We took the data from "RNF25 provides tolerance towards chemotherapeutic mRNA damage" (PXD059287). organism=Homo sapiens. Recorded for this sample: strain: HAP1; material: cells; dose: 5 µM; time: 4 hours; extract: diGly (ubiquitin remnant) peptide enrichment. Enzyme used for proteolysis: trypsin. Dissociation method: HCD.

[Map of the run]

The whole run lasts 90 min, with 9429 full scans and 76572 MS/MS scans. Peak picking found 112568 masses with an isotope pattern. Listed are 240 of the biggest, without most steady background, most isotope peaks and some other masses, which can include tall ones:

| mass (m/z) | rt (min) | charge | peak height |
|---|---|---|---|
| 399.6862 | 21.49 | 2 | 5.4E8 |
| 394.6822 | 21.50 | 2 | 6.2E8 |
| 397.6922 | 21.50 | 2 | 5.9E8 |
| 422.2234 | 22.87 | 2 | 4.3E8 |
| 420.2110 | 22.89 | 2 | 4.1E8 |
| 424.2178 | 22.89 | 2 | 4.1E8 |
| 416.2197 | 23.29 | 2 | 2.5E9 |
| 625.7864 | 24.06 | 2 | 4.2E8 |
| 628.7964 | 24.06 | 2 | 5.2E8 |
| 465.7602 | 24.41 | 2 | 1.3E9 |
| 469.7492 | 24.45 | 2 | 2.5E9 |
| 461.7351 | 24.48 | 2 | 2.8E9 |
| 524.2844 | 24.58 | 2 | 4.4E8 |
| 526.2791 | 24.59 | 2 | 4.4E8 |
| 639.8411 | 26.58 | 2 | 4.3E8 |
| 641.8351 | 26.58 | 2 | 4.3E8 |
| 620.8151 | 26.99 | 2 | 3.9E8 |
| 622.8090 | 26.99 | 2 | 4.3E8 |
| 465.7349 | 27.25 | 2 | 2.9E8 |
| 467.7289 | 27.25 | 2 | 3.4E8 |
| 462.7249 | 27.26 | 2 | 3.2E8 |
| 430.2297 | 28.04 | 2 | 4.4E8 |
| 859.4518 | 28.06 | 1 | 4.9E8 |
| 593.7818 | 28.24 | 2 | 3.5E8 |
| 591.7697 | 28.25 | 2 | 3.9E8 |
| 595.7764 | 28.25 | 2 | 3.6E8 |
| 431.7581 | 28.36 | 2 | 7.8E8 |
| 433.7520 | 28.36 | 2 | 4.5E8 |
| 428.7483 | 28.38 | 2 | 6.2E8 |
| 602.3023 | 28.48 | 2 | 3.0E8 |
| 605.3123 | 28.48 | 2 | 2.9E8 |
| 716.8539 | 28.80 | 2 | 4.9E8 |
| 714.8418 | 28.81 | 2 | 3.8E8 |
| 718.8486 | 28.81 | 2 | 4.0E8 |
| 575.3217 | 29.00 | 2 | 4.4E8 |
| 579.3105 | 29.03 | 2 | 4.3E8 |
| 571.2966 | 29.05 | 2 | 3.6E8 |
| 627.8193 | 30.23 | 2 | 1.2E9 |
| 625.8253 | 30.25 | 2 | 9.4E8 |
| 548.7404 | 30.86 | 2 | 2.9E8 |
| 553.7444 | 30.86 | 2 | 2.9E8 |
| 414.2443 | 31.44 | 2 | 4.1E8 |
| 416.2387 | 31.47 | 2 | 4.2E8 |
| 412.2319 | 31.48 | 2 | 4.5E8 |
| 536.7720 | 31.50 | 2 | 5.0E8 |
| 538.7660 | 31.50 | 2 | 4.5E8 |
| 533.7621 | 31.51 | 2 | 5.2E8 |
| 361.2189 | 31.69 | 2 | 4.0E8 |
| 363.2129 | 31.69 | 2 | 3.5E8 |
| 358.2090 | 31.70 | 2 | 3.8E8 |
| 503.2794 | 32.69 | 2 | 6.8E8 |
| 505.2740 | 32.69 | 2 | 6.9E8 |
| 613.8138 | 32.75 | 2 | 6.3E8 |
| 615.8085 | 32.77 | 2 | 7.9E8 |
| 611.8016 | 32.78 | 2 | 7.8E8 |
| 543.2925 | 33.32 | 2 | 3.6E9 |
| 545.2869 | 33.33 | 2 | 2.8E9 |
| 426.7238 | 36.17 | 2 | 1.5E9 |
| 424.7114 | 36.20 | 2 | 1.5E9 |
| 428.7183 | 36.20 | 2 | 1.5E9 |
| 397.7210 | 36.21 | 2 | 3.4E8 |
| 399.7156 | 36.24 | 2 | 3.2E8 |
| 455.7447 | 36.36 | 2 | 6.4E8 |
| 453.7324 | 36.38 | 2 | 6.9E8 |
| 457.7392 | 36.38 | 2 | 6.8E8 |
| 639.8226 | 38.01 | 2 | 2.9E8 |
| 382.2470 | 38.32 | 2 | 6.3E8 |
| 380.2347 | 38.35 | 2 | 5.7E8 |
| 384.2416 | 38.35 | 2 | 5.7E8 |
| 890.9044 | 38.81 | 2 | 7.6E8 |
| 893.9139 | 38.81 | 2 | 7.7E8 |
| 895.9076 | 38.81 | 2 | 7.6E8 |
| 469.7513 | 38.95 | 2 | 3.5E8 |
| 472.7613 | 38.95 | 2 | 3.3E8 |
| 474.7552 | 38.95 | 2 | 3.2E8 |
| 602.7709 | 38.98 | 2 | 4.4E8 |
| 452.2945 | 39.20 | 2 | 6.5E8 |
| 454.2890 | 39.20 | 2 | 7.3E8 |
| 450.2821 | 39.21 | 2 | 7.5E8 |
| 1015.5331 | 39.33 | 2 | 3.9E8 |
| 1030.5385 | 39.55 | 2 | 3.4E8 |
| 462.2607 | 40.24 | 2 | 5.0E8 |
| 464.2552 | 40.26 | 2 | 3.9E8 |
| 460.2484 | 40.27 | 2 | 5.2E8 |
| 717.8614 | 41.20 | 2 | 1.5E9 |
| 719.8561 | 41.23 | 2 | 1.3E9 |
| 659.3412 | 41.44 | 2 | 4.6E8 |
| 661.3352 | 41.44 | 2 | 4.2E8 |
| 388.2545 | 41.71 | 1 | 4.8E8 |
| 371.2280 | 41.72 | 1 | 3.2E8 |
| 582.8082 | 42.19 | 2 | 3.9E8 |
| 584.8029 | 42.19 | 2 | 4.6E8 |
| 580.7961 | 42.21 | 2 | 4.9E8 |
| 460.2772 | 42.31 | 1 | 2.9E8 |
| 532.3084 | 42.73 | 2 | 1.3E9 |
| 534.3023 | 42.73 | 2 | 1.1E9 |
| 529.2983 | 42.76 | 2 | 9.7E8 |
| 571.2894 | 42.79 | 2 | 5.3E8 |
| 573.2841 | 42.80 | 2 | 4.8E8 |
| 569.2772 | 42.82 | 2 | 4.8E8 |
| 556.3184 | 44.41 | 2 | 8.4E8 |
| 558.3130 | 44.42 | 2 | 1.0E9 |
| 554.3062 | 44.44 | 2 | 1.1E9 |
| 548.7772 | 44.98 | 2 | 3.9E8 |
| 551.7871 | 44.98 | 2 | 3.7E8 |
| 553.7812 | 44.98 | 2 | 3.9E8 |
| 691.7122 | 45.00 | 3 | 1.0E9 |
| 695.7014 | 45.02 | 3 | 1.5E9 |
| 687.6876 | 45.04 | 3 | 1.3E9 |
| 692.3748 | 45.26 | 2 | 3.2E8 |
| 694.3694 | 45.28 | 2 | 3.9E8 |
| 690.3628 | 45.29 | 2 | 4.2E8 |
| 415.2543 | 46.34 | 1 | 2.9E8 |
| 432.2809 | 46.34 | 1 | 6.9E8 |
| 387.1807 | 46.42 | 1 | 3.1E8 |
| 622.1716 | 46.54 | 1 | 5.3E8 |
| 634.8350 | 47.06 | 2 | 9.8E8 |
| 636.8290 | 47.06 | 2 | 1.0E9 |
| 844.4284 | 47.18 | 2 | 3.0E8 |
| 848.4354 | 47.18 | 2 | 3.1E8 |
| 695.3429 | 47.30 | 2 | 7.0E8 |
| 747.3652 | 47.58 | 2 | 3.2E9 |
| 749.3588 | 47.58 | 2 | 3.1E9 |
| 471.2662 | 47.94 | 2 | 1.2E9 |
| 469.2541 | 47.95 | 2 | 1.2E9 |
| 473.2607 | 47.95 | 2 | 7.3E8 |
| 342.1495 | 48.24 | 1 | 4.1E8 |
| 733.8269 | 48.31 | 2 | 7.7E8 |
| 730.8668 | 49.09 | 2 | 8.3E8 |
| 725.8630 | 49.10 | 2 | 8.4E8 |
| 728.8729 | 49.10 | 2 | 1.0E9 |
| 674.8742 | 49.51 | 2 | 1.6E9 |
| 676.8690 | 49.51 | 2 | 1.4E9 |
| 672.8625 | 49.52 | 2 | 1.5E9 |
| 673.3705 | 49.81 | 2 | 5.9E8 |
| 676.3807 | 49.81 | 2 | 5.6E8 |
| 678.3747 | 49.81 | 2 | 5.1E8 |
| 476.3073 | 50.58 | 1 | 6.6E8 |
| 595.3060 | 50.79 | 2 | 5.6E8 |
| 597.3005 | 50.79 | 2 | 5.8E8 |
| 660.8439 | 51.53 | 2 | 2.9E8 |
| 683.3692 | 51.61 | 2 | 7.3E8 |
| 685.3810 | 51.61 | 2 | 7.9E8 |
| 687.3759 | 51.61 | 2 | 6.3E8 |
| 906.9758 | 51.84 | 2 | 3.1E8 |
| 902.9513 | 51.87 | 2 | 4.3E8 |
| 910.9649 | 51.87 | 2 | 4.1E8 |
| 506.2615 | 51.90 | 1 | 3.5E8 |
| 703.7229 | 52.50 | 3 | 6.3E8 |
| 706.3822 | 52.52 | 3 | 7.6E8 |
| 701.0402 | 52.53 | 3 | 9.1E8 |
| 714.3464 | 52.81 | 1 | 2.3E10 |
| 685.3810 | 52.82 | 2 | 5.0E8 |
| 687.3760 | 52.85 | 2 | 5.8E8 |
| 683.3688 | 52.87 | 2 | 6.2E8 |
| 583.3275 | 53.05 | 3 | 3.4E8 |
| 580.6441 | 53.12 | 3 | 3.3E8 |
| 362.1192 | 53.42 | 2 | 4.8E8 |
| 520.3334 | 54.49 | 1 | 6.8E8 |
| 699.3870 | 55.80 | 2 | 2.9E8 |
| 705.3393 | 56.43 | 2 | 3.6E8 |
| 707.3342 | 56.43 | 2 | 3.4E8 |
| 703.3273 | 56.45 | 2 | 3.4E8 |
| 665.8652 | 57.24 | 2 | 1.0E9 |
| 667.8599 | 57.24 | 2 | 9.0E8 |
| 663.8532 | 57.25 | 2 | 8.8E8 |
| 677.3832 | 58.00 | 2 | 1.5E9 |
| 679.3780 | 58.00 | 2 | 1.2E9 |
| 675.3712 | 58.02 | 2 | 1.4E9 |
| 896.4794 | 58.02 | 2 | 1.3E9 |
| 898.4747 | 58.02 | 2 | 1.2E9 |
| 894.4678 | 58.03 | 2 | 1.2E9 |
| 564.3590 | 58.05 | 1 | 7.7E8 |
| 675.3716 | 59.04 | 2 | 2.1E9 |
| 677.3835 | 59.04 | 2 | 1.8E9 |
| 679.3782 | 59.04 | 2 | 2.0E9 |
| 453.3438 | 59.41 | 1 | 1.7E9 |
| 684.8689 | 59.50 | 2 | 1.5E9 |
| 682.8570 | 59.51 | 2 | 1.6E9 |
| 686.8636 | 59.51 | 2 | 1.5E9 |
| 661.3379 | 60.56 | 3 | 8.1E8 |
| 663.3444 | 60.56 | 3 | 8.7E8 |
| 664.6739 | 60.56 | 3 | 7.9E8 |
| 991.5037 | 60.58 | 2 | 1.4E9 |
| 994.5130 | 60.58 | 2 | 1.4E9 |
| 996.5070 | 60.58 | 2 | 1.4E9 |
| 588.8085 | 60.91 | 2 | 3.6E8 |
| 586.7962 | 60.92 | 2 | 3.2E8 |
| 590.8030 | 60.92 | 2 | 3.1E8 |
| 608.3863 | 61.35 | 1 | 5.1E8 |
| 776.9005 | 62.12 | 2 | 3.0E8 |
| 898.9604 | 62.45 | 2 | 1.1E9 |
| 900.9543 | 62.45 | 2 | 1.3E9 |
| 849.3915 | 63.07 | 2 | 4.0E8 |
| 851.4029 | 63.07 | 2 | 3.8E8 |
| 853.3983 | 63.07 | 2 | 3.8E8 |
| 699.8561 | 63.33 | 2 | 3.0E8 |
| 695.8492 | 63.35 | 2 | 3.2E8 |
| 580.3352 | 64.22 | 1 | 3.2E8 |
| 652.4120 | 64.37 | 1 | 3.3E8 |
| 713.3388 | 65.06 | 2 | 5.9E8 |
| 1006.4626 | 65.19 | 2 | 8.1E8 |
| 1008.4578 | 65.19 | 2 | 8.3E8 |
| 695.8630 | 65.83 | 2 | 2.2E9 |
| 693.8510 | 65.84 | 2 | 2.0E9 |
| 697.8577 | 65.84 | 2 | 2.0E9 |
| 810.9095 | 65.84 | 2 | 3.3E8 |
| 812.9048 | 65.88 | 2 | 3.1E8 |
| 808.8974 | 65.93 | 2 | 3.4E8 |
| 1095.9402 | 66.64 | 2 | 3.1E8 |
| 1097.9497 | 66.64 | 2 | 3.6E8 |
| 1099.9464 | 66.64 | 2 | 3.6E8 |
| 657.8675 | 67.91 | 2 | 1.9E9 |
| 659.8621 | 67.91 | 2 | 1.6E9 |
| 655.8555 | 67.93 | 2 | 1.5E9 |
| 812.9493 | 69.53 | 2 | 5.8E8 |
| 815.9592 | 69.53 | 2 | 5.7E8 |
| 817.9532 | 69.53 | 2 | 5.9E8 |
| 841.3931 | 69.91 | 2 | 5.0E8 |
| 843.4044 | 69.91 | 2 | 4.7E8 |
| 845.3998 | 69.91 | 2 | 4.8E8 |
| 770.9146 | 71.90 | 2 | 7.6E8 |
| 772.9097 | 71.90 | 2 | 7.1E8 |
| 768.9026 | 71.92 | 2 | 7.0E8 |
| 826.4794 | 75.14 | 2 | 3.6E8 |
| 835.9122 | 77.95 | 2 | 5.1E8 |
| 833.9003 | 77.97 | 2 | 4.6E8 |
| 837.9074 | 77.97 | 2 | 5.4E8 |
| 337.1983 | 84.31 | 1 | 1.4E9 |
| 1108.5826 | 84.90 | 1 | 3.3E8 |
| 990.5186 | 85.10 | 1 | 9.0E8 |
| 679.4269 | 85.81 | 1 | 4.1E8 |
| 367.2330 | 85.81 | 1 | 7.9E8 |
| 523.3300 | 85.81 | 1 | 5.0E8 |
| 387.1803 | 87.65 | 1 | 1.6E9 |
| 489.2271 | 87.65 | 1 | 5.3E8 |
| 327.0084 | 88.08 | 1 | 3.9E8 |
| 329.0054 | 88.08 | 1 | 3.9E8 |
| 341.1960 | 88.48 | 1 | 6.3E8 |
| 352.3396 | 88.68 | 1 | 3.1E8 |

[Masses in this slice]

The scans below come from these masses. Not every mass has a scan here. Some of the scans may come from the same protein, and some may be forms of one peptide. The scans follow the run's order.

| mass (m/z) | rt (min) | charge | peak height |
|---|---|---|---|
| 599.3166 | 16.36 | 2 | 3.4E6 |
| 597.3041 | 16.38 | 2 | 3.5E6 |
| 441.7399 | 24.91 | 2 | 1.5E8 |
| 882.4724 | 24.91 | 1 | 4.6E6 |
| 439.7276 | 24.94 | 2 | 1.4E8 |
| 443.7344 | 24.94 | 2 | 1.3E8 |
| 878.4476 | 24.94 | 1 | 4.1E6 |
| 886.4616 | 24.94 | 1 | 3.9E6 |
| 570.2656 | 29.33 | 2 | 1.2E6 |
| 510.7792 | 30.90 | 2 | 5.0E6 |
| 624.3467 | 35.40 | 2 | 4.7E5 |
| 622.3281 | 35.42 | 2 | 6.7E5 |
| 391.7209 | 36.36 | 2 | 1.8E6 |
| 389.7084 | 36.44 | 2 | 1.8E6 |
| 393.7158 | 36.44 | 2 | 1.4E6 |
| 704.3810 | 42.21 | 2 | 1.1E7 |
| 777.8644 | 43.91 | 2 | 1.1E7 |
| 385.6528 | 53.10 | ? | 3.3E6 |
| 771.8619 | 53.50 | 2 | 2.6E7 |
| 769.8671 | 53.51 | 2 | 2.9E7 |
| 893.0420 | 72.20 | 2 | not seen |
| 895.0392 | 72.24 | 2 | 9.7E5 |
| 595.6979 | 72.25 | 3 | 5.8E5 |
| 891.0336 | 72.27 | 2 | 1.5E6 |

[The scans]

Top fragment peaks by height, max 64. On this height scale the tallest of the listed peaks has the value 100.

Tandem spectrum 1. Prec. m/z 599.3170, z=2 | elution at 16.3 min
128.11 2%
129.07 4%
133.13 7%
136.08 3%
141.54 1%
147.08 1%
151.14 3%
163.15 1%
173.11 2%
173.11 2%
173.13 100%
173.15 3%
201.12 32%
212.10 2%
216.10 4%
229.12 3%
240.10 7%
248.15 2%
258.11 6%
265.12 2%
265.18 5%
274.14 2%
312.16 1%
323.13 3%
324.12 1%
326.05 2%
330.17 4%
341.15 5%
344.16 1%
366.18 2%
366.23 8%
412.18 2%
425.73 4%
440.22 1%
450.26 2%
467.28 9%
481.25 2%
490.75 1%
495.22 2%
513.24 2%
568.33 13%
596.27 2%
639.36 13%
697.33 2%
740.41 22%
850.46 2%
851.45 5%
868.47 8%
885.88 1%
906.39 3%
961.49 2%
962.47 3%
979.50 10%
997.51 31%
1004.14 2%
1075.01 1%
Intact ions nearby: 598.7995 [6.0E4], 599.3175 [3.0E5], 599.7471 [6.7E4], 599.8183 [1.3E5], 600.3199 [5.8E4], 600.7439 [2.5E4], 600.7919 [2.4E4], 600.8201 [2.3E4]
Peptide candidates:
* TVEQTATTTNK(+4.03) - 99%
Source protein: U2 small nuclear ribonucleoprotein B'' (SNRPB2, P08579)
What each peak is:
173.13  a(2)
201.12  b(2)
997.51  y(9)
740.41  y(7)
568.33  y(5)
639.36  y(6)
979.50  y(9)-H2O
467.28  y(4)
868.47  y(8)
366.23  y(3)
240.10  int(EQ-H2O)
133.13  y(1)-H2O
258.11  int(EQ)
265.18  y(2)
851.45  y(8)-NH3
216.10  int(TN)
425.73  y(8)-H2O(2+)
330.17  b(3)
151.14  y(1)
229.12  int(VE)
274.14  int(TAT)
248.15  y(2)-NH3
850.46  y(8)-H2O
440.22  b(4)-H2O
312.16  b(3)-H2O
490.75  y(9)-NH3(2+)

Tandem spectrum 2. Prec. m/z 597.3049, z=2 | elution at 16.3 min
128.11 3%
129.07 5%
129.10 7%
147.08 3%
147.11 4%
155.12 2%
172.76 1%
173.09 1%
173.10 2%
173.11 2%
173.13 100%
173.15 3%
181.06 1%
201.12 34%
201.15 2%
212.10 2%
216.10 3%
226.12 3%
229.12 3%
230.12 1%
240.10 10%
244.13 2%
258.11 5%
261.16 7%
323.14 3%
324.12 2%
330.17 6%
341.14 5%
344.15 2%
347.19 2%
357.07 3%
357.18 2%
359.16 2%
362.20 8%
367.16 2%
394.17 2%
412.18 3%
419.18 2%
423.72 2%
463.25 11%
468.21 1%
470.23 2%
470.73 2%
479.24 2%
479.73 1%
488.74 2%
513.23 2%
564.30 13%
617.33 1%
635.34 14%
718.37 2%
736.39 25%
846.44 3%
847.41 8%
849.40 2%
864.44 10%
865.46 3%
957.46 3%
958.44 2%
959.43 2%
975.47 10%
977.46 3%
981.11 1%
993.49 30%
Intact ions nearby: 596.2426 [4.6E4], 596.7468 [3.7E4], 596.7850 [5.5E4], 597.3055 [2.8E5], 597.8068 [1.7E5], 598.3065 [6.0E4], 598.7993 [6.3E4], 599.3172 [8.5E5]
Relative to scan 1, this peptide measures about 4.02 Da lighter. The peaks in common include that scan's b(2) and b(3). Moved by the same mass: scan 1's y(1) to 147.11, y(2) to 261.16, y(3) to 362.20, y(4) to 463.25, y(5) to 564.30.
Peptide candidates:
* TVEQTATTTNK - 99%
Source protein: U2 small nuclear ribonucleoprotein B'' (SNRPB2, P08579)
What each peak is:
173.13  a(2)
201.12  b(2)
993.49  y(9)
736.39  y(7)
635.34  y(6)
564.30  y(5)
463.25  y(4)
864.44  y(8)
240.10  int(EQ-H2O)
975.47  y(9)-H2O
362.20  y(3)
847.41  y(8)-NH3
129.10  y(1)-H2O
261.16  y(2)
330.17  b(3)
341.14  int(EQT-H2O)
258.11  int(EQ)
147.11  y(1)
846.44  y(8)-H2O
216.10  int(TN)
229.12  int(VE)
359.16  int(EQT)
718.37  y(7)-H2O
212.10  int(QT-H2O)
423.72  y(8)-H2O(2+)
357.18  int(VEQ)
244.13  y(2)-NH3
230.12  int(QT)
173.09  int(TA)

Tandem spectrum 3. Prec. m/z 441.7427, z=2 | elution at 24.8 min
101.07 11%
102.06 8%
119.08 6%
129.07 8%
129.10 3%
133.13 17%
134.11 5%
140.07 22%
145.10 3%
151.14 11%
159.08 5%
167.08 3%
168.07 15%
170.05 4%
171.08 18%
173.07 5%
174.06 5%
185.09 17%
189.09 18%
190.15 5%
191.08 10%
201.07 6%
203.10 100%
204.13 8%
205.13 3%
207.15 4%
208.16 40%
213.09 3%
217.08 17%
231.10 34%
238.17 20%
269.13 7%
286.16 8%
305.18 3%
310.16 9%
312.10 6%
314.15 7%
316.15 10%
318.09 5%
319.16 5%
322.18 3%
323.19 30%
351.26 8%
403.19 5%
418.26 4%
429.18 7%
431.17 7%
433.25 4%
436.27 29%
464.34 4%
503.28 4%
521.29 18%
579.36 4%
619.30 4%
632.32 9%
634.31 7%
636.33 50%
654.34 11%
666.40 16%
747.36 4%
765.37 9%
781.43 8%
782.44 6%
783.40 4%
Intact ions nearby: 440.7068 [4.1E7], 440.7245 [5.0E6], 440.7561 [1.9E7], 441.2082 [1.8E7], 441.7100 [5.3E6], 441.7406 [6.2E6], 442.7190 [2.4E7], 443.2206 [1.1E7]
Peptide candidates:
* TDSDIISK(+4.03) - 90%
Source protein: U2 small nuclear ribonucleoprotein B'' (SNRPB2, P08579)
What each peak is:
238.17  y(2)
189.09  a(2)
217.08  b(2)
133.13  y(1)-H2O
666.40  y(6)
151.14  y(1)
781.43  y(7)
351.26  y(3)
134.11  y(1)-NH3
464.34  y(4)
579.36  y(5)

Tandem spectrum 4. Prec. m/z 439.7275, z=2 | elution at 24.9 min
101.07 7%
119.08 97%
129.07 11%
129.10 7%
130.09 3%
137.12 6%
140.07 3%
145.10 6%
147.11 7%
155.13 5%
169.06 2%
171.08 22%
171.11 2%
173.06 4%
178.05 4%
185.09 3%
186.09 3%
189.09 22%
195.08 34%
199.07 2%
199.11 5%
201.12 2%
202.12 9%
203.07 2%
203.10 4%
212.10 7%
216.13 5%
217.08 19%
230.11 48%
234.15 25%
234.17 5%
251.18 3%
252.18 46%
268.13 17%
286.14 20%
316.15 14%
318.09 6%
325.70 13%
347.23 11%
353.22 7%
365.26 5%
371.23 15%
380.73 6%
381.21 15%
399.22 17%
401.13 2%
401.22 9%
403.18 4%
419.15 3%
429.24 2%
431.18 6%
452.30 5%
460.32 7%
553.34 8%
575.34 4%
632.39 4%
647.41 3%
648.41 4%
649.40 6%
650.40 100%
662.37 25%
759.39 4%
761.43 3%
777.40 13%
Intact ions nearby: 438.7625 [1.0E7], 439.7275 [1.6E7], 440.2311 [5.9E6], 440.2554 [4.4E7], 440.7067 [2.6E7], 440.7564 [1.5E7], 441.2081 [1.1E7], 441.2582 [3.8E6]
Compared with scan 3, the neutral mass is about 4.03 Da lighter. Shared peaks include that scan's b(2). Moved by the same mass: that scan's y(1) to 147.11, y(2) to 234.15, y(3) to 347.23, y(4) to 460.32, y(5) to 575.34.
Peptide candidates:
* TDSDIISK - 99%
Source protein: U2 small nuclear ribonucleoprotein B'' (SNRPB2, P08579)
What each peak is:
662.37  y(6)
234.15  y(2)
189.09  a(2)
217.08  b(2)
777.40  y(7)
347.23  y(3)
147.11  y(1)
129.10  y(1)-H2O
460.32  y(4)
216.13  y(2)-H2O
759.39  y(7)-H2O
575.34  y(5)
419.15  b(4)
130.09  y(1)-NH3
401.13  b(4)-H2O
199.07  b(2)-H2O

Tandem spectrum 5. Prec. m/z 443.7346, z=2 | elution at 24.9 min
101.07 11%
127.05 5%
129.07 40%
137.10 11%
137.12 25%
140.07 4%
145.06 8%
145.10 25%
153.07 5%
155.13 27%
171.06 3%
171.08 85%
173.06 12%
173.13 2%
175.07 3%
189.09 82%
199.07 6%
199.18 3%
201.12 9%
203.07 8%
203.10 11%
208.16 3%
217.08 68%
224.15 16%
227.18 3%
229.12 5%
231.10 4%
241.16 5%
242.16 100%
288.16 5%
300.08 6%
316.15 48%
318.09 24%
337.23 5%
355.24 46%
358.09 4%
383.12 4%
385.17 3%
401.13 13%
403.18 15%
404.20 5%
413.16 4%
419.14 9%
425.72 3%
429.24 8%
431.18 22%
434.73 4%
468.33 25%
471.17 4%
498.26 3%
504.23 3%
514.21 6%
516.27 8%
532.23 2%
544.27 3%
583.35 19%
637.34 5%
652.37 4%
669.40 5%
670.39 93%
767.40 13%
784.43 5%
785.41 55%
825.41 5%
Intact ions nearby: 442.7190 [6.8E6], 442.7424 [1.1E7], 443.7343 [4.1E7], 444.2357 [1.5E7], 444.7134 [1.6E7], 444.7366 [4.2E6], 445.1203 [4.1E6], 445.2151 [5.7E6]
Compared with scan 4, this peptide measures about 8.01 Da heavier. Recurring here: scan 4's b(2) and b(4). Moved by the same mass: scan 4's y(1) to 155.13, y(2) to 242.16, y(3) to 355.24, y(4) to 468.33, y(5) to 583.35.
Peptide candidates:
* TDSDIISK(+8.01) - 99%
Source protein: U2 small nuclear ribonucleoprotein B'' (SNRPB2, P08579)
What each peak is:
242.16  y(2)
670.39  y(6)
189.09  a(2)
217.08  b(2)
785.41  y(7)
316.15  int(SDI)
355.24  y(3)
155.13  y(1)
137.12  y(1)-H2O
468.33  y(4)
318.09  int(DSD)
431.18  int(DSDI)
583.35  y(5)
224.15  y(2)-H2O
767.40  y(7)-H2O
401.13  b(4)-H2O
419.14  b(4)
201.12  int(IS)
429.24  int(SDII)
203.07  int(DS)
300.08  int(DSD-H2O)
514.21  b(5)-H2O
199.07  b(2)-H2O
337.23  y(3)-H2O
229.12  int(DI)
434.73  parent-H2O(2+)
652.37  y(6)-H2O
504.23  a(5)
227.18  int(II)
199.18  int(II-CO)
175.07  int(DS-CO)
532.23  b(5)
173.13  int(IS-CO)

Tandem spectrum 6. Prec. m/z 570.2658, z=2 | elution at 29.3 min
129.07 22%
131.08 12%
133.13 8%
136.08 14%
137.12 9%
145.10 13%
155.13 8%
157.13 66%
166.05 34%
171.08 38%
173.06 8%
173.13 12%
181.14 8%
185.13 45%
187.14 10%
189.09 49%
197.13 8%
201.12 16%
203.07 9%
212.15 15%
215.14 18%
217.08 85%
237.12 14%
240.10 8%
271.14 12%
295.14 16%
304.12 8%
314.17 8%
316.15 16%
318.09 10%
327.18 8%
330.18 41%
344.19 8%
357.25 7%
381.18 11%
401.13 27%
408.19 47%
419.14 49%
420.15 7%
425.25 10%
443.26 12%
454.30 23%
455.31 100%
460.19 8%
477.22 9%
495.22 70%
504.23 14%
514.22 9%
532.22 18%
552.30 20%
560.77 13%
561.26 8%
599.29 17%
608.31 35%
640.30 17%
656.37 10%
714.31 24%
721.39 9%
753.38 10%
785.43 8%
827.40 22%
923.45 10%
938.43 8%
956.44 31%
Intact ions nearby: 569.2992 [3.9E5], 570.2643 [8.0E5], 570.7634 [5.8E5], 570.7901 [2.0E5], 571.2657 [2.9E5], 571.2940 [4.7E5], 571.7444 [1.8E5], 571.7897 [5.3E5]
Against scan 4, this peptide measures about 261.08 Da heavier. Recurring here: scan 4's b(2) and b(4). Moved by the same mass: scan 4's y(1) to 408.19 (y(2) here), y(2) to 495.22 (y(3) here), y(3) to 608.31 (y(4) here), y(4) to 721.39 (y(5) here), y(6) to 923.45 (y(7) here).
Peptide candidates:
* TDSDIISK(+114.04)M(+15.99) - 99%
Source protein: U2 small nuclear ribonucleoprotein B'' (SNRPB2, P08579)
What each peak is:
217.08  b(2)
495.22  y(3)
189.09  a(2)
419.14  b(4)
408.19  y(2)
608.31  y(4)
166.05  y(1)
401.13  b(4)-H2O
532.22  b(5)
316.15  int(SDI)
504.23  a(5)
443.26  int(ISK(+114.04))
425.25  int(ISK(+114.04)-H2O)
318.09  int(DSD)
923.45  y(7)
477.22  y(3)-H2O
514.22  b(5)-H2O
721.39  y(5)
304.12  b(3)
344.19  y(2)-CH4SO
561.26  parent-H2O(2+)

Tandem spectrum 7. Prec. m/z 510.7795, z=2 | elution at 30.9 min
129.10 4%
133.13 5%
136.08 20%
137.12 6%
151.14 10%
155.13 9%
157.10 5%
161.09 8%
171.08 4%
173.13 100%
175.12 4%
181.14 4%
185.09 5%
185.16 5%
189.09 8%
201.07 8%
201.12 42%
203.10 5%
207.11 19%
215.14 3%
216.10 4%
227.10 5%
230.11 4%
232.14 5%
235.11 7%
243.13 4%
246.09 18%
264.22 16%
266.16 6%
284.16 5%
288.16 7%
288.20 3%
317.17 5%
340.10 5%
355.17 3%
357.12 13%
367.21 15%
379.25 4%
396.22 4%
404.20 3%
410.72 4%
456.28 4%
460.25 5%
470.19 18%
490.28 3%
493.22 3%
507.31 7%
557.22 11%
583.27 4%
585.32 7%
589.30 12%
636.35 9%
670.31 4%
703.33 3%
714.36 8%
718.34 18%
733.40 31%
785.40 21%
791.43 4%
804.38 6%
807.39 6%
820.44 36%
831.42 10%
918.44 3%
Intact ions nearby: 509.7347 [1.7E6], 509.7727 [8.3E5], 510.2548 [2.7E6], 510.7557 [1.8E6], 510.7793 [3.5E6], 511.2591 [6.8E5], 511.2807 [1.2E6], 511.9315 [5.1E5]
Peptide candidates:
* SLSPEQDIK(+4.03) - 99%
Source protein: Acyl-coenzyme A thioesterase 9, mitochondrial (ACOT9, Q9Y305)
What each peak is:
173.13  a(2)
201.12  b(2)
820.44  y(7)
733.40  y(6)
470.19  int(PEQD)
264.22  y(2)
367.21  y(6)(2+)
151.14  y(1)
636.35  y(5)
507.31  y(4)
288.16  b(3)
157.10  int(SP-CO)
133.13  y(1)-H2O
227.10  int(PE)
185.09  int(SP)
410.72  y(7)(2+)
583.27  int(PEQDI)
379.25  y(3)
490.28  y(4)-NH3

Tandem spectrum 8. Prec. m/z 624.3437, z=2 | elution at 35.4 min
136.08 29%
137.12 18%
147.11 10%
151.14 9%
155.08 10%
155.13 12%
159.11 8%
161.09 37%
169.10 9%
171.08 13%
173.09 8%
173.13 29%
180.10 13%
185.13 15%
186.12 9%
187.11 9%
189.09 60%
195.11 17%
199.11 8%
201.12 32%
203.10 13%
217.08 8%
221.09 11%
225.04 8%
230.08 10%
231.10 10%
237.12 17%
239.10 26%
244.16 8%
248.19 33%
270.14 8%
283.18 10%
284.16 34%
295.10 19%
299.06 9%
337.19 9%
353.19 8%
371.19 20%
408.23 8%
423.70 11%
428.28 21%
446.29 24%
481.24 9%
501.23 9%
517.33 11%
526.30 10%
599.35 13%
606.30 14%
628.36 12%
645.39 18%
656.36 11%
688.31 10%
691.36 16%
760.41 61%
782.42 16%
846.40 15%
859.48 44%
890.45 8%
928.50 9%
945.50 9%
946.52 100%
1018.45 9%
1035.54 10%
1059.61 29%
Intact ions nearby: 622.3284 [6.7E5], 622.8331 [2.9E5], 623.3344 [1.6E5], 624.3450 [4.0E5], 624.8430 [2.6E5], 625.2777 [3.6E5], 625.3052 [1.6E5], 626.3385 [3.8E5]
Peptide candidates:
* TSLSVDQAPTPK(+4.03) - 99%
Source protein: Junctional cadherin 5-associated protein (JCAD, Q9P266)
What each peak is:
946.52  y(9)
760.41  y(7)
189.09  b(2)
859.48  y(8)
161.09  a(2)
284.16  b(3)-H2O
248.19  y(2)
201.12  int(SL)
173.13  int(SL-CO)
1059.61  y(10)
446.29  y(4)
428.28  y(4)-H2O
371.19  b(4)-H2O
645.39  y(6)
171.08  b(2)-H2O
628.36  y(6)-NH3
517.33  y(5)
151.14  y(1)
169.10  int(AP)
928.50  y(9)-H2O
187.11  int(SV)
270.14  int(APT)
159.11  int(SV-CO)
199.11  int(PT)

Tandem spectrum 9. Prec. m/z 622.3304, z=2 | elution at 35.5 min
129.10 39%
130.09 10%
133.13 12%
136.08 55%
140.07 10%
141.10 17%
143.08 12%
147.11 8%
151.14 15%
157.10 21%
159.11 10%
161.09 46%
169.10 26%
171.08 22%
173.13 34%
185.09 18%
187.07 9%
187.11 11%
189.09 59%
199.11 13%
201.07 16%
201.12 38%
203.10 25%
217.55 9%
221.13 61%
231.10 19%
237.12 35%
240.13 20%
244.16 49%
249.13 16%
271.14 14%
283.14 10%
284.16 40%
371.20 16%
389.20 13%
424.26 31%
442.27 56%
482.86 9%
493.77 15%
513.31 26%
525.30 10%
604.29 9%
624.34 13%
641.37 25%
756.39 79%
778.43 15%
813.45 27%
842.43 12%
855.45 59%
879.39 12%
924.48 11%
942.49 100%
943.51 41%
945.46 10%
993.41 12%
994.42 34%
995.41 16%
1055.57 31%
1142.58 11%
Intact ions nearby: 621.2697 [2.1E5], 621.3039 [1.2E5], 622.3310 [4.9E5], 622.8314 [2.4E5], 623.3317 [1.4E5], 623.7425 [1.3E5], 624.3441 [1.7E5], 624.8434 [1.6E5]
Relative to scan 8, the neutral mass is about 4.03 Da lighter. Recurring here: scan 8's b(2). Shifted by that mass: that scan's y(1) to 147.11, y(2) to 244.16, y(4) to 442.27, y(5) to 513.31, y(6) to 641.37.
Peptide candidates:
* TSLSVDQAPTPK - 99%
Source protein: Junctional cadherin 5-associated protein (JCAD, Q9P266)
What each peak is:
942.49  y(9)
756.39  y(7)
189.09  b(2)
855.45  y(8)
442.27  y(4)
244.16  y(2)
161.09  a(2)
284.16  b(3)-H2O
129.10  y(1)-H2O
201.12  int(SL)
173.13  int(SL-CO)
424.26  y(4)-H2O
1055.57  y(10)
169.10  int(AP)
513.31  y(5)
641.37  y(6)
171.08  b(2)-H2O
141.10  int(AP-CO)
371.20  b(4)-H2O
624.34  y(6)-NH3
199.11  int(PT)
389.20  b(4)
924.48  y(9)-H2O
187.11  int(SV)
159.11  int(SV-CO)
130.09  y(1)-NH3
147.11  y(1)

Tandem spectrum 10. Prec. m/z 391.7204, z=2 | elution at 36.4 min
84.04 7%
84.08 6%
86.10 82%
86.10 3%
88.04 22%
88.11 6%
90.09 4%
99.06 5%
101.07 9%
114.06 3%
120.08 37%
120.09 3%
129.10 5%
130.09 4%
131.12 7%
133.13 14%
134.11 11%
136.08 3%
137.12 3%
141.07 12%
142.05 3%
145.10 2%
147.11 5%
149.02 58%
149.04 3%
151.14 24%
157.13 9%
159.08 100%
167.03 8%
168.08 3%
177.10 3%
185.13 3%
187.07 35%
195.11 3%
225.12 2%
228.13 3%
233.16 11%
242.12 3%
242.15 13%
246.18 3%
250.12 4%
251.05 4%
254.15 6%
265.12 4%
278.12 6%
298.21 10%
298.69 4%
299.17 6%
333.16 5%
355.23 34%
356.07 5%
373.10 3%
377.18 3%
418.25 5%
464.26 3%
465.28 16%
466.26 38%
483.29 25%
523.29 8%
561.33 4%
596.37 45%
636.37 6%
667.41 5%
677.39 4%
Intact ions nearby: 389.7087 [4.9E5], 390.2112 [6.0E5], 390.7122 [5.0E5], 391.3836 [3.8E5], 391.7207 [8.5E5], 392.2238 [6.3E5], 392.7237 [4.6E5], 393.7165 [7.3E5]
Peptide candidates:
* DALQGFK(+4.03) - 99%
Source protein: U2 small nuclear ribonucleoprotein B'' (SNRPB2, P08579) (or a close relative)
What each peak is:
159.08  a(2)
86.10  Imm-L/I
596.37  y(5)
466.26  y(4)-NH3
120.08  Imm-F
187.07  b(2)
355.23  y(3)
483.29  y(4)
151.14  y(1)
88.04  a(1)
465.28  y(4)-H2O
133.13  y(1)-H2O
242.15  y(4)(2+)
134.11  y(1)-NH3
298.21  y(2)
101.07  Imm-Q
157.13  int(AL-CO)
84.04  Imm-Q-NH3
299.17  int(LQG)
333.16  int(QGF)
667.41  y(6)
298.69  y(5)(2+)
185.13  int(AL)

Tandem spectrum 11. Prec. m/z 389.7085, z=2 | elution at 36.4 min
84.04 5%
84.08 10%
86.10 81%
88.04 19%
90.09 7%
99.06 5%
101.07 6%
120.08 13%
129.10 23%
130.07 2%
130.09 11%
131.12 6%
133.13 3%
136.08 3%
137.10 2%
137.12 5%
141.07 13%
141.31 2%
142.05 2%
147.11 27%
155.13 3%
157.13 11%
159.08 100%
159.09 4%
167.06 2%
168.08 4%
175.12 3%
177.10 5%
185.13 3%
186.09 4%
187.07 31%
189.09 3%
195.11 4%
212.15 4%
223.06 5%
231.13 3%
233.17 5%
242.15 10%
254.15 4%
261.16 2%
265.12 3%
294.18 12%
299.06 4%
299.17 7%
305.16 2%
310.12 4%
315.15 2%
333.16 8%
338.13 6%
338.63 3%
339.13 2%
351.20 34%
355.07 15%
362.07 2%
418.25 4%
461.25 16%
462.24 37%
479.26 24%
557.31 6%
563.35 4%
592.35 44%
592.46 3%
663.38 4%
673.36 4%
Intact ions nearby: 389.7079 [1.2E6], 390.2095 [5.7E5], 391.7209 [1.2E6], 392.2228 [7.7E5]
Relative to scan 10, the neutral mass is about 4.02 Da lighter. Recurring here: that scan's b(2). Moved by the same mass: that scan's y(1) to 147.11, y(2) to 294.18, y(3) to 351.20, y(4) to 479.26, y(5) to 592.35.
Peptide candidates:
* DALQGFK - 99%
Source protein: U2 small nuclear ribonucleoprotein B'' (SNRPB2, P08579) (or a close relative)
What each peak is:
159.08  a(2)
86.10  Imm-L/I
592.35  y(5)
462.24  y(4)-NH3
351.20  y(3)
187.07  b(2)
147.11  y(1)
479.26  y(4)
129.10  y(1)-H2O
88.04  a(1)
461.25  y(4)-H2O
120.08  Imm-F
294.18  y(2)
130.09  y(1)-NH3
157.13  int(AL-CO)
84.08  Imm-K-NH3
242.15  int(LQ)
333.16  int(QGF)
299.17  int(LQG)
101.07  Imm-Q
84.04  Imm-Q-NH3
186.09  int(QG)
663.38  y(6)
185.13  int(AL)

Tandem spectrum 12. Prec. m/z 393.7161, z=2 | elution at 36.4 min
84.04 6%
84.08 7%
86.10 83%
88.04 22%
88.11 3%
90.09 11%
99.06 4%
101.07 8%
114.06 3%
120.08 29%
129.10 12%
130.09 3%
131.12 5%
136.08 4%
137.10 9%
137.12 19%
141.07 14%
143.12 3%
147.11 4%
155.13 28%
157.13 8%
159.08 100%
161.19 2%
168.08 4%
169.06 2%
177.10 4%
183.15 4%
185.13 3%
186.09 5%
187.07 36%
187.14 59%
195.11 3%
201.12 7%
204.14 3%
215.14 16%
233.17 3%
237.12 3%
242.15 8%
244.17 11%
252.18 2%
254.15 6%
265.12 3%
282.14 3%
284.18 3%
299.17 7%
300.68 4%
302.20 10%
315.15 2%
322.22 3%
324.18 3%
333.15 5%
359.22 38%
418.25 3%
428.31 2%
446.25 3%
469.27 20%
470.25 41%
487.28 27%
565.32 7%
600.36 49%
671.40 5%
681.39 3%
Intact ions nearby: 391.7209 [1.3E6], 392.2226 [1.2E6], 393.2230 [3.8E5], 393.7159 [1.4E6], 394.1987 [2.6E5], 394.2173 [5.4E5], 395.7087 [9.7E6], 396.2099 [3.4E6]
Relative to scan 11, the neutral mass is about 8.02 Da heavier. Shared peaks include that scan's b(2). Moved by the same mass: that scan's y(1) to 155.13, y(2) to 302.20, y(3) to 359.22, y(4) to 487.28, y(5) to 600.36.
Peptide candidates:
* DALQGFK(+8.01) - 99%
Source protein: U2 small nuclear ribonucleoprotein B'' (SNRPB2, P08579) (or a close relative)
What each peak is:
159.08  a(2)
86.10  Imm-L/I
600.36  y(5)
470.25  y(4)-NH3
359.22  y(3)
187.07  b(2)
120.08  Imm-F
155.13  y(1)
487.28  y(4)
88.04  a(1)
469.27  y(4)-H2O
137.12  y(1)-H2O
302.20  y(2)
242.15  int(LQ)
101.07  Imm-Q
157.13  int(AL-CO)
299.17  int(LQG)
84.04  Imm-Q-NH3
671.40  y(6)
186.09  int(QG)
300.68  y(5)(2+)
282.14  b(3)-H2O
185.13  int(AL)
284.18  y(2)-H2O
169.06  b(2)-H2O

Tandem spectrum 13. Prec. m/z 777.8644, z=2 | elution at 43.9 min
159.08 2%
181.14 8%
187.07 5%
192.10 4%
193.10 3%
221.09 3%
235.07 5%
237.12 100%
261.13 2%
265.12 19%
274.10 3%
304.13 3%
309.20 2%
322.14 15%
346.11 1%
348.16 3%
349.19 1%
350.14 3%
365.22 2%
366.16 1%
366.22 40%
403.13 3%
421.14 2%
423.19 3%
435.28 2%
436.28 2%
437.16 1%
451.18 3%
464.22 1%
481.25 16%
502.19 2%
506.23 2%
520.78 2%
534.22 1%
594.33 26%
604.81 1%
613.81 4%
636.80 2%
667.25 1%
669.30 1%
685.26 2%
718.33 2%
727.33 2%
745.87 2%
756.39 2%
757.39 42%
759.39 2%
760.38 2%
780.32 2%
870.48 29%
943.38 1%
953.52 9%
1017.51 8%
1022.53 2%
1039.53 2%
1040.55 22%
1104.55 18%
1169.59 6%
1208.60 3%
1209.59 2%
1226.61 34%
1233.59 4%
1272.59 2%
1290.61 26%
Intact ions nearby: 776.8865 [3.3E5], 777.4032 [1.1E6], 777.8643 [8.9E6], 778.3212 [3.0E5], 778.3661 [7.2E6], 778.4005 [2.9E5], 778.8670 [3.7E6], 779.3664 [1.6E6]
Peptide candidates:
* TYGESM(+15.99)LYLDGQR(+6.02) - 99%
Source protein: Acyl-coenzyme A thioesterase 9, mitochondrial (ACOT9, Q9Y305)
What each peak is:
237.12  a(2)
757.39  y(6)
366.22  y(3)
1226.61  y(11)-CH4SO
870.48  y(7)
594.33  y(5)
1290.61  y(11)
1040.55  y(9)-CH4SO
265.12  b(2)
1104.55  y(9)
481.25  y(4)
322.14  b(3)
953.52  y(8)-CH4SO
1017.51  y(8)
181.14  y(1)
1169.59  y(10)-CH4SO
235.07  int(SM(+15.99))
187.07  int(GE)
1233.59  y(10)
348.16  int(SM(+15.99)L)
221.09  int(YG)
451.18  b(4)
193.10  int(YG-CO)
274.10  int(GES)
350.14  int(YGE)
423.19  a(4)
304.13  b(3)-H2O
745.87  parent-CH4SO(2+)
780.32  b(7)-H2O
1272.59  y(11)-H2O
159.08  int(GE-CO)
718.33  y(12)-H2O(2+)
421.14  int(GESM(+15.99))
309.20  y(2)
261.13  int(M(+15.99)L)
685.26  b(6)
636.80  y(11)-H2O(2+)
943.38  b(8)-H2O
464.22  y(4)-NH3
349.19  y(3)-NH3
667.25  b(6)-H2O
437.16  int(YGES)

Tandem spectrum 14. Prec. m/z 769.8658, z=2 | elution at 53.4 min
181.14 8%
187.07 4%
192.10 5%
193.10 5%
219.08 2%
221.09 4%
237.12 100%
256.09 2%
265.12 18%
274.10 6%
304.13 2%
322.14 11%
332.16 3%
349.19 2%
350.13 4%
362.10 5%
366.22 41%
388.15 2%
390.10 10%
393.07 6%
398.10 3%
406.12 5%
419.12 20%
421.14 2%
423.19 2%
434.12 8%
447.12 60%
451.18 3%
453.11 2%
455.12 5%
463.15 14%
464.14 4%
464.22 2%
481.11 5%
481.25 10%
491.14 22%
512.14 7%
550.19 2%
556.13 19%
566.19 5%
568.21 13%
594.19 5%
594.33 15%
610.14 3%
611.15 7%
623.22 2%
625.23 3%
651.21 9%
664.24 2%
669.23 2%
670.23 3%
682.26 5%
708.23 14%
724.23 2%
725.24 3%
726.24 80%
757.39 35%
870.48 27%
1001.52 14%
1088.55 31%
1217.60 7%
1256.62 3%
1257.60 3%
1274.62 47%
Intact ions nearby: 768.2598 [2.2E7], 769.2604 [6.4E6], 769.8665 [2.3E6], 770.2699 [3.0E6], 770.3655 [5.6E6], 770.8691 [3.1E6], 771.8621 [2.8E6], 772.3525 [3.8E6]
Relative to scan 13, the neutral mass is about 16.00 Da lighter. Recurring here: that scan's b(3), b(4), y(1), y(3), y(4), y(5), y(6) and y(7). Shifted by that mass: scan 13's y(8) to 1001.52, y(9) to 1088.55, y(10) to 1217.60, y(11) to 1274.62.
Peptide candidates:
* TYGESMLYLDGQR(+6.02) - 99%
Source protein: Acyl-coenzyme A thioesterase 9, mitochondrial (ACOT9, Q9Y305)
What each peak is:
237.12  a(2)
1274.62  y(11)
366.22  y(3)
757.39  y(6)
1088.55  y(9)
870.48  y(7)
265.12  b(2)
594.33  y(5)
1001.52  y(8)
322.14  b(3)
481.25  y(4)
181.14  y(1)
1217.60  y(10)
274.10  int(GES)
193.10  int(YG-CO)
221.09  int(YG)
350.13  int(YGE)
187.07  int(GE)
1257.60  y(11)-NH3
332.16  int(SML)
451.18  b(4)
304.13  b(3)-H2O
256.09  int(GES-H2O)
219.08  int(SM)
423.19  a(4)
464.22  y(4)-NH3
349.19  y(3)-NH3

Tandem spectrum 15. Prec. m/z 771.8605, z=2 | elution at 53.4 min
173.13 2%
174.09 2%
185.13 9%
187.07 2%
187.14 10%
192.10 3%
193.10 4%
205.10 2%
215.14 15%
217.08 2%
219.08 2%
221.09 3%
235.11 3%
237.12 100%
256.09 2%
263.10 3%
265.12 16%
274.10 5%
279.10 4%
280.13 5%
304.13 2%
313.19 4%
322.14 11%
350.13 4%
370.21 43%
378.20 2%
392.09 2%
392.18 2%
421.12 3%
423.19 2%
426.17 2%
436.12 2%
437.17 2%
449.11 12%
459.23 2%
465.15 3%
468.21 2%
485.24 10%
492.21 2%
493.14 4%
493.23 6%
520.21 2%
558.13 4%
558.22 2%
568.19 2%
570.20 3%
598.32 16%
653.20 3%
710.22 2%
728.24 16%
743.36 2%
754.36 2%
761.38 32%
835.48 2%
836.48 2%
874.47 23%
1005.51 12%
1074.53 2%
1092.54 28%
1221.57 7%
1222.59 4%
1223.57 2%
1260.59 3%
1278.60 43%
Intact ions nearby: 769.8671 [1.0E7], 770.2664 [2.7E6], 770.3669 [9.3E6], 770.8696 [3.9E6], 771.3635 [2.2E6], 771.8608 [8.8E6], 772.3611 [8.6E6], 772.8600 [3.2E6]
Relative to scan 14, this peptide measures about 3.99 Da heavier. Recurring here: scan 14's b(2) and b(3). Moved by the same mass: that scan's y(1) to 185.13, y(3) to 370.21, y(4) to 485.24, y(5) to 598.32, y(6) to 761.38.
Peptide candidates:
* TYGESMLYLDGQR(+10.01) - 99%
Source protein: Acyl-coenzyme A thioesterase 9, mitochondrial (ACOT9, Q9Y305)
What each peak is:
237.12  a(2)
1278.60  y(11)
370.21  y(3)
761.38  y(6)
1092.54  y(9)
874.47  y(7)
265.12  b(2)
598.32  y(5)
1005.51  y(8)
322.14  b(3)
485.24  y(4)
185.13  y(1)
274.10  int(GES)
193.10  int(YG-CO)
313.19  y(2)
350.13  int(YGE)
221.09  int(YG)
1260.59  y(11)-H2O
219.08  int(SM)
187.07  int(GE)
304.13  b(3)-H2O
256.09  int(GES-H2O)
437.17  int(YGES)
1074.53  y(9)-H2O
392.18  int(YLD)
520.21  b(5)-H2O
468.21  y(4)-NH3
217.08  int(ES)

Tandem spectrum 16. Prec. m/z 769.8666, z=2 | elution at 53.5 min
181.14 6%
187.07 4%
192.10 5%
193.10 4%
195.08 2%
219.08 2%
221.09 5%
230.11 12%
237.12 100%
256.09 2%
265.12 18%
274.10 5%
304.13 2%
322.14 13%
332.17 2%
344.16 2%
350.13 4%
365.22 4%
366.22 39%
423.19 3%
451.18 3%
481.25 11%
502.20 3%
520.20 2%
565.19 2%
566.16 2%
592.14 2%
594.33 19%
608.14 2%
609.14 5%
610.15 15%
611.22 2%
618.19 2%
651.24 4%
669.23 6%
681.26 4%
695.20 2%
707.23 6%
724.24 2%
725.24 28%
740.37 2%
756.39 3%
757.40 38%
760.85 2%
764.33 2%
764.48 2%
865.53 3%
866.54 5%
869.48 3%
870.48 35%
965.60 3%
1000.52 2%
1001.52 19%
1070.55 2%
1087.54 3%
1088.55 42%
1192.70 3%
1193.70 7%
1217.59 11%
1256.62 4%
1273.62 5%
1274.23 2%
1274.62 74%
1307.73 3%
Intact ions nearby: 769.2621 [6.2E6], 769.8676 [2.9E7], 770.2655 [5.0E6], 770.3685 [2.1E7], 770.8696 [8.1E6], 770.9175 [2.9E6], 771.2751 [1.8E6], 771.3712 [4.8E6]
Same precursor as scan 14 and at about the same time. The peaks in common include scan 14's y(4), y(5), y(6), y(7), y(8), y(9), y(10) and y(11).
Peptide candidates:
* TYGESMLYLDGQR(+6.02) - 99%
Source protein: Acyl-coenzyme A thioesterase 9, mitochondrial (ACOT9, Q9Y305)
What each peak is:
237.12  a(2)
1274.62  y(11)
1088.55  y(9)
366.22  y(3)
757.40  y(6)
870.48  y(7)
594.33  y(5)
1001.52  y(8)
265.12  b(2)
322.14  b(3)
481.25  y(4)
1217.59  y(10)
181.14  y(1)
274.10  int(GES)
221.09  int(YG)
350.13  int(YGE)
187.07  int(GE)
651.24  b(6)-H2O
193.10  int(YG-CO)
451.18  b(4)
423.19  a(4)
332.17  int(SML)
304.13  b(3)-H2O
256.09  int(GES-H2O)
219.08  int(SM)
740.37  y(6)-NH3
520.20  b(5)-H2O
1070.55  y(9)-H2O
764.33  b(7)-H2O

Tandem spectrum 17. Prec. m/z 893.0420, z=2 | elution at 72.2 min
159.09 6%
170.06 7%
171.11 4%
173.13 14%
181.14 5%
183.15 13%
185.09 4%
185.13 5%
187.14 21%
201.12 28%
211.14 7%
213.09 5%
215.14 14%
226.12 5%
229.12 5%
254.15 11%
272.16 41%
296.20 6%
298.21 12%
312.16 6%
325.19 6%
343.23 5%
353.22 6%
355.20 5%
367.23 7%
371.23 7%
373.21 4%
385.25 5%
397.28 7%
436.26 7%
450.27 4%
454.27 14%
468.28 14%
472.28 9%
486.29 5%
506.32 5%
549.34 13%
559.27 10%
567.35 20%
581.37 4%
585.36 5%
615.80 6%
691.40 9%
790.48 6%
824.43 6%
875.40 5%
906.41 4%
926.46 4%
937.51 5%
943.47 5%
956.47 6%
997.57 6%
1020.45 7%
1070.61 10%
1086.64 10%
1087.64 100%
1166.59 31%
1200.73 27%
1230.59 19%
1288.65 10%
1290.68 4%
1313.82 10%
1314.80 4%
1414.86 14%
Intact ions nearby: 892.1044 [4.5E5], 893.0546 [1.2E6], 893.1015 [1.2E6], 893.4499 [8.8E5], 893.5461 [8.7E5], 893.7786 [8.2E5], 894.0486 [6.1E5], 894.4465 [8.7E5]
Peptide candidates:
* TVAVTIIPSIVNANQIK(+4.03) - 99%
Source protein: Copper-transporting ATPase 1 (ATP7A, Q04656)
What each peak is:
1087.64  y(10)
272.16  b(3)
201.12  b(2)
1200.73  y(11)
187.14  int(TI-CO)
567.35  b(6)-H2O
454.27  b(5)-H2O
173.13  a(2)
215.14  int(TI)
1414.86  y(13)
183.15  int(IP-CO)
254.15  b(3)-H2O
1070.61  y(10)-NH3
1313.82  y(12)
691.40  y(6)
472.28  b(5)
371.23  b(4)
211.14  int(IP)
790.48  y(7)
353.22  b(4)-H2O
385.25  int(AVTI)
585.36  b(6)
506.32  y(4)
343.23  a(4)
185.09  int(PS)
171.11  int(VA)

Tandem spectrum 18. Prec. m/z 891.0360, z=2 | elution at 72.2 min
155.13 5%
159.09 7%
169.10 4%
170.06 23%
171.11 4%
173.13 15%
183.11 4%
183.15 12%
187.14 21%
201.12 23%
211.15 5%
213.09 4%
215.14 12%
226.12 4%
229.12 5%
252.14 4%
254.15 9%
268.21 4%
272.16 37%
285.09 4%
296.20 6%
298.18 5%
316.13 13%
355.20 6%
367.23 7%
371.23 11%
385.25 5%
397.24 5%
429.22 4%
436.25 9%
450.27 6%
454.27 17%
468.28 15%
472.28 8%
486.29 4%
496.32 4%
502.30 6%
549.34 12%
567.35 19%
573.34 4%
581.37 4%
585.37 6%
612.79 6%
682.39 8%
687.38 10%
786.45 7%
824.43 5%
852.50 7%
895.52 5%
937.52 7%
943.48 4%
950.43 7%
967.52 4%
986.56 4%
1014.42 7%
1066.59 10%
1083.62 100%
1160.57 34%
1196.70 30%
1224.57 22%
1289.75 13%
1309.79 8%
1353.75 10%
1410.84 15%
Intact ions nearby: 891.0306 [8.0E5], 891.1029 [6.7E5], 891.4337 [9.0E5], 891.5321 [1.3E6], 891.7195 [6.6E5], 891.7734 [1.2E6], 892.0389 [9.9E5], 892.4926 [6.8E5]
Relative to scan 17, the neutral mass is about 4.01 Da lighter. Shared peaks include scan 17's b(2), b(3), b(4), b(5) and b(6). Shifted by that mass: scan 17's y(6) to 687.38, y(7) to 786.45, y(10) to 1083.62, y(11) to 1196.70, y(12) to 1309.79.
Peptide candidates:
* TVAVTIIPSIVNANQIK - 99%
Source protein: Copper-transporting ATPase 1 (ATP7A, Q04656)
What each peak is:
1083.62  y(10)
272.16  b(3)
1196.70  y(11)
201.12  b(2)
187.14  int(TI-CO)
567.35  b(6)-H2O
454.27  b(5)-H2O
173.13  a(2)
1410.84  y(13)
183.15  int(IP-CO)
215.14  int(TI)
371.23  b(4)
687.38  y(6)
1066.59  y(10)-NH3
254.15  b(3)-H2O
1309.79  y(12)
472.28  b(5)
786.45  y(7)
502.30  y(4)
450.27  y(8)(2+)
585.37  b(6)
211.15  int(IP)
397.24  int(PSIV)
385.25  int(AVTI)
298.18  int(IPS)
986.56  y(9)
183.11  b(2)-H2O
171.11  int(VA)
573.34  y(5)

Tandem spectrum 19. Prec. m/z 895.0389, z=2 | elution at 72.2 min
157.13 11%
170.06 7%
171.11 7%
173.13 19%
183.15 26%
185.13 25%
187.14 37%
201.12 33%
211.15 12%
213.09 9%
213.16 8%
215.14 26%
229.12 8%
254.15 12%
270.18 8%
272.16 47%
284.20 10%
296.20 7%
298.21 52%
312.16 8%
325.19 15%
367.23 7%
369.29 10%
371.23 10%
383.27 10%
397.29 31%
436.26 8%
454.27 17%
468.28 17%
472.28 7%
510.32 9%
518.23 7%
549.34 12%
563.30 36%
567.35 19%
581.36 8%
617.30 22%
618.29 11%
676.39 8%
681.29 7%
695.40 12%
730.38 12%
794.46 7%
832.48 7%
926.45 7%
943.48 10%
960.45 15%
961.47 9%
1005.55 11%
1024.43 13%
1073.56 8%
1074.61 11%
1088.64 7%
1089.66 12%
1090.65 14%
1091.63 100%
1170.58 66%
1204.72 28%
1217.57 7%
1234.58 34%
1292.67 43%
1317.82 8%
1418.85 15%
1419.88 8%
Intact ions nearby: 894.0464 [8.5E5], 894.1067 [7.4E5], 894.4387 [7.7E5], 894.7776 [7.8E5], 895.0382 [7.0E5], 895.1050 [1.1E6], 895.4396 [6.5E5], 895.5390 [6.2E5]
Compared with scan 18, this peptide measures about 8.01 Da heavier. The peaks in common include that scan's b(2), b(3), b(4) and b(5). Shifted by that mass, divided by the ion's charge: that scan's y(6) to 695.40, y(7) to 794.46, y(8)(2+) to 454.27, y(10) to 1091.63, y(11) to 1204.72.
Peptide candidates:
* TVAVTIIPSIVNANQIK(+8.01) - 99%
Source protein: Copper-transporting ATPase 1 (ATP7A, Q04656)
What each peak is:
1091.63  y(10)
272.16  b(3)
201.12  b(2)
1204.72  y(11)
567.35  b(6)-H2O
173.13  a(2)
454.27  y(8)(2+)
1418.85  y(13)
695.40  y(6)
254.15  b(3)-H2O
1074.61  y(10)-NH3
371.23  b(4)
510.32  y(4)
581.36  y(5)
1317.82  y(12)
270.18  int(VAV)
794.46  y(7)
472.28  b(5)

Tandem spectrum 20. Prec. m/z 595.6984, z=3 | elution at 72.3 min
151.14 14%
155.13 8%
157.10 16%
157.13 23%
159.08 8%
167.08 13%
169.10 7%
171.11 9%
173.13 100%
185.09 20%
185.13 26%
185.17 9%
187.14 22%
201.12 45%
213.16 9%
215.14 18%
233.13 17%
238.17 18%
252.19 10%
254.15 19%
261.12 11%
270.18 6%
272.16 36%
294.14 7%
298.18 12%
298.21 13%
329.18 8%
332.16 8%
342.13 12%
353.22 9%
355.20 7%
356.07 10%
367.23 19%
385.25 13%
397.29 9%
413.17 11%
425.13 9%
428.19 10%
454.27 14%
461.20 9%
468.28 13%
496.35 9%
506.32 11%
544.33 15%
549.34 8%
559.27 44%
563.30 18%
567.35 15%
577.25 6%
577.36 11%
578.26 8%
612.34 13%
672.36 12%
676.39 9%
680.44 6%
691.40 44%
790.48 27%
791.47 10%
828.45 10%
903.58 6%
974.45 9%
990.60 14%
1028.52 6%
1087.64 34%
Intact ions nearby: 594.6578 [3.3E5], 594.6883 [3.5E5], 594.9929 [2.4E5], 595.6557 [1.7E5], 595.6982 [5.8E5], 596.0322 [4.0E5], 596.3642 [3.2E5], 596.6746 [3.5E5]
The same neutral mass as scan 17, at another charge and at about the same time. Shared peaks include that scan's b(2), b(3), y(4), y(6), y(7) and y(10).
Peptide candidates:
* TVAVTIIPSIVNANQIK(+4.03) - 99%
Source protein: Copper-transporting ATPase 1 (ATP7A, Q04656)
What each peak is:
173.13  a(2)
201.12  b(2)
691.40  y(6)
272.16  b(3)
1087.64  y(10)
790.48  y(7)
187.14  int(TI-CO)
185.09  int(PS)
254.15  b(3)-H2O
215.14  int(TI)
157.10  int(PS-CO)
544.33  y(10)(2+)
567.35  b(6)-H2O
151.14  y(1)
454.27  b(5)-H2O
990.60  y(9)
167.08  int(PS-H2O)
385.25  int(AVTI)
298.18  int(IPS)
577.36  y(5)
506.32  y(4)
428.19  int(NANQ)
185.17  int(IV-CO)
353.22  b(4)-H2O
171.11  int(VA)
213.16  int(IV)
680.44  b(7)-H2O
270.18  int(VAV)

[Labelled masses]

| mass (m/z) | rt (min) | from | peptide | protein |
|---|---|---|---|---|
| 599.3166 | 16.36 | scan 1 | TVEQTATTTNK(+4.03) | SNRPB2 |
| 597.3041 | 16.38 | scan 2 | TVEQTATTTNK | SNRPB2 |
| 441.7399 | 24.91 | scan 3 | TDSDIISK(+4.03) | SNRPB2 |
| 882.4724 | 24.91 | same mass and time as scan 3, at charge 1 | TDSDIISK(+4.03) | SNRPB2 |
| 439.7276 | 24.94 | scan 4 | TDSDIISK | SNRPB2 |
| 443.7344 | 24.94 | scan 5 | TDSDIISK(+8.01) | SNRPB2 |
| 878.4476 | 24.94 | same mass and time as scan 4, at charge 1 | TDSDIISK | SNRPB2 |
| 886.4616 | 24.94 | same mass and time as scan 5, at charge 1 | TDSDIISK(+8.01) | SNRPB2 |
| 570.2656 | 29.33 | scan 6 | TDSDIISK(+114.04)M(+15.99) | SNRPB2 |
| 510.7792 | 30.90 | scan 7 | SLSPEQDIK(+4.03) | ACOT9 |
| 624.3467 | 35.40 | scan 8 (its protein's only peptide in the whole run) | TSLSVDQAPTPK(+4.03) | JCAD (rests on one peptide) |
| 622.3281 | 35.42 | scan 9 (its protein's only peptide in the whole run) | TSLSVDQAPTPK | JCAD (rests on one peptide) |
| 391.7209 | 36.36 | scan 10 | DALQGFK(+4.03) | SNRPB2 (or a close relative) |
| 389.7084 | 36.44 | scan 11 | DALQGFK | SNRPB2 (or a close relative) |
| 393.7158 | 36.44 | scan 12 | DALQGFK(+8.01) | SNRPB2 (or a close relative) |
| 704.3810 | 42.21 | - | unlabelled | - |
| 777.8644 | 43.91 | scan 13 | TYGESM(+15.99)LYLDGQR(+6.02) | ACOT9 |
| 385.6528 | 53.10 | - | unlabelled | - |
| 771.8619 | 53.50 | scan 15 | TYGESMLYLDGQR(+10.01) | ACOT9 |
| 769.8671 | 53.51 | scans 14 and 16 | TYGESMLYLDGQR(+6.02) | ACOT9 |
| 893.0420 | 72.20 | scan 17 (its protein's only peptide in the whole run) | TVAVTIIPSIVNANQIK(+4.03) | ATP7A (rests on one peptide) |
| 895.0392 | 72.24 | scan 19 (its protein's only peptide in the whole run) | TVAVTIIPSIVNANQIK(+8.01) | ATP7A (rests on one peptide) |
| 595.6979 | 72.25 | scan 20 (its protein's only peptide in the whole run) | TVAVTIIPSIVNANQIK(+4.03) | ATP7A (rests on one peptide) |
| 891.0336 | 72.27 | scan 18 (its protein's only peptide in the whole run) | TVAVTIIPSIVNANQIK | ATP7A (rests on one peptide) |

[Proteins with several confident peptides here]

- Scans 1, 2, 3, 4, 5, 6, 10, 11 and 12: 4 peptides of U2 small nuclear ribonucleoprotein B'' (SNRPB2, P08579). These scans cover residues 86-94, 112-122 and 205-211 of its 225 residues. 1 of the peptides could also come from a close relative.
- Scans 7, 13, 14, 15 and 16: 2 peptides of Acyl-coenzyme A thioesterase 9, mitochondrial (ACOT9, Q9Y305). These scans cover residues 158-166 and 408-420 of its 439 residues.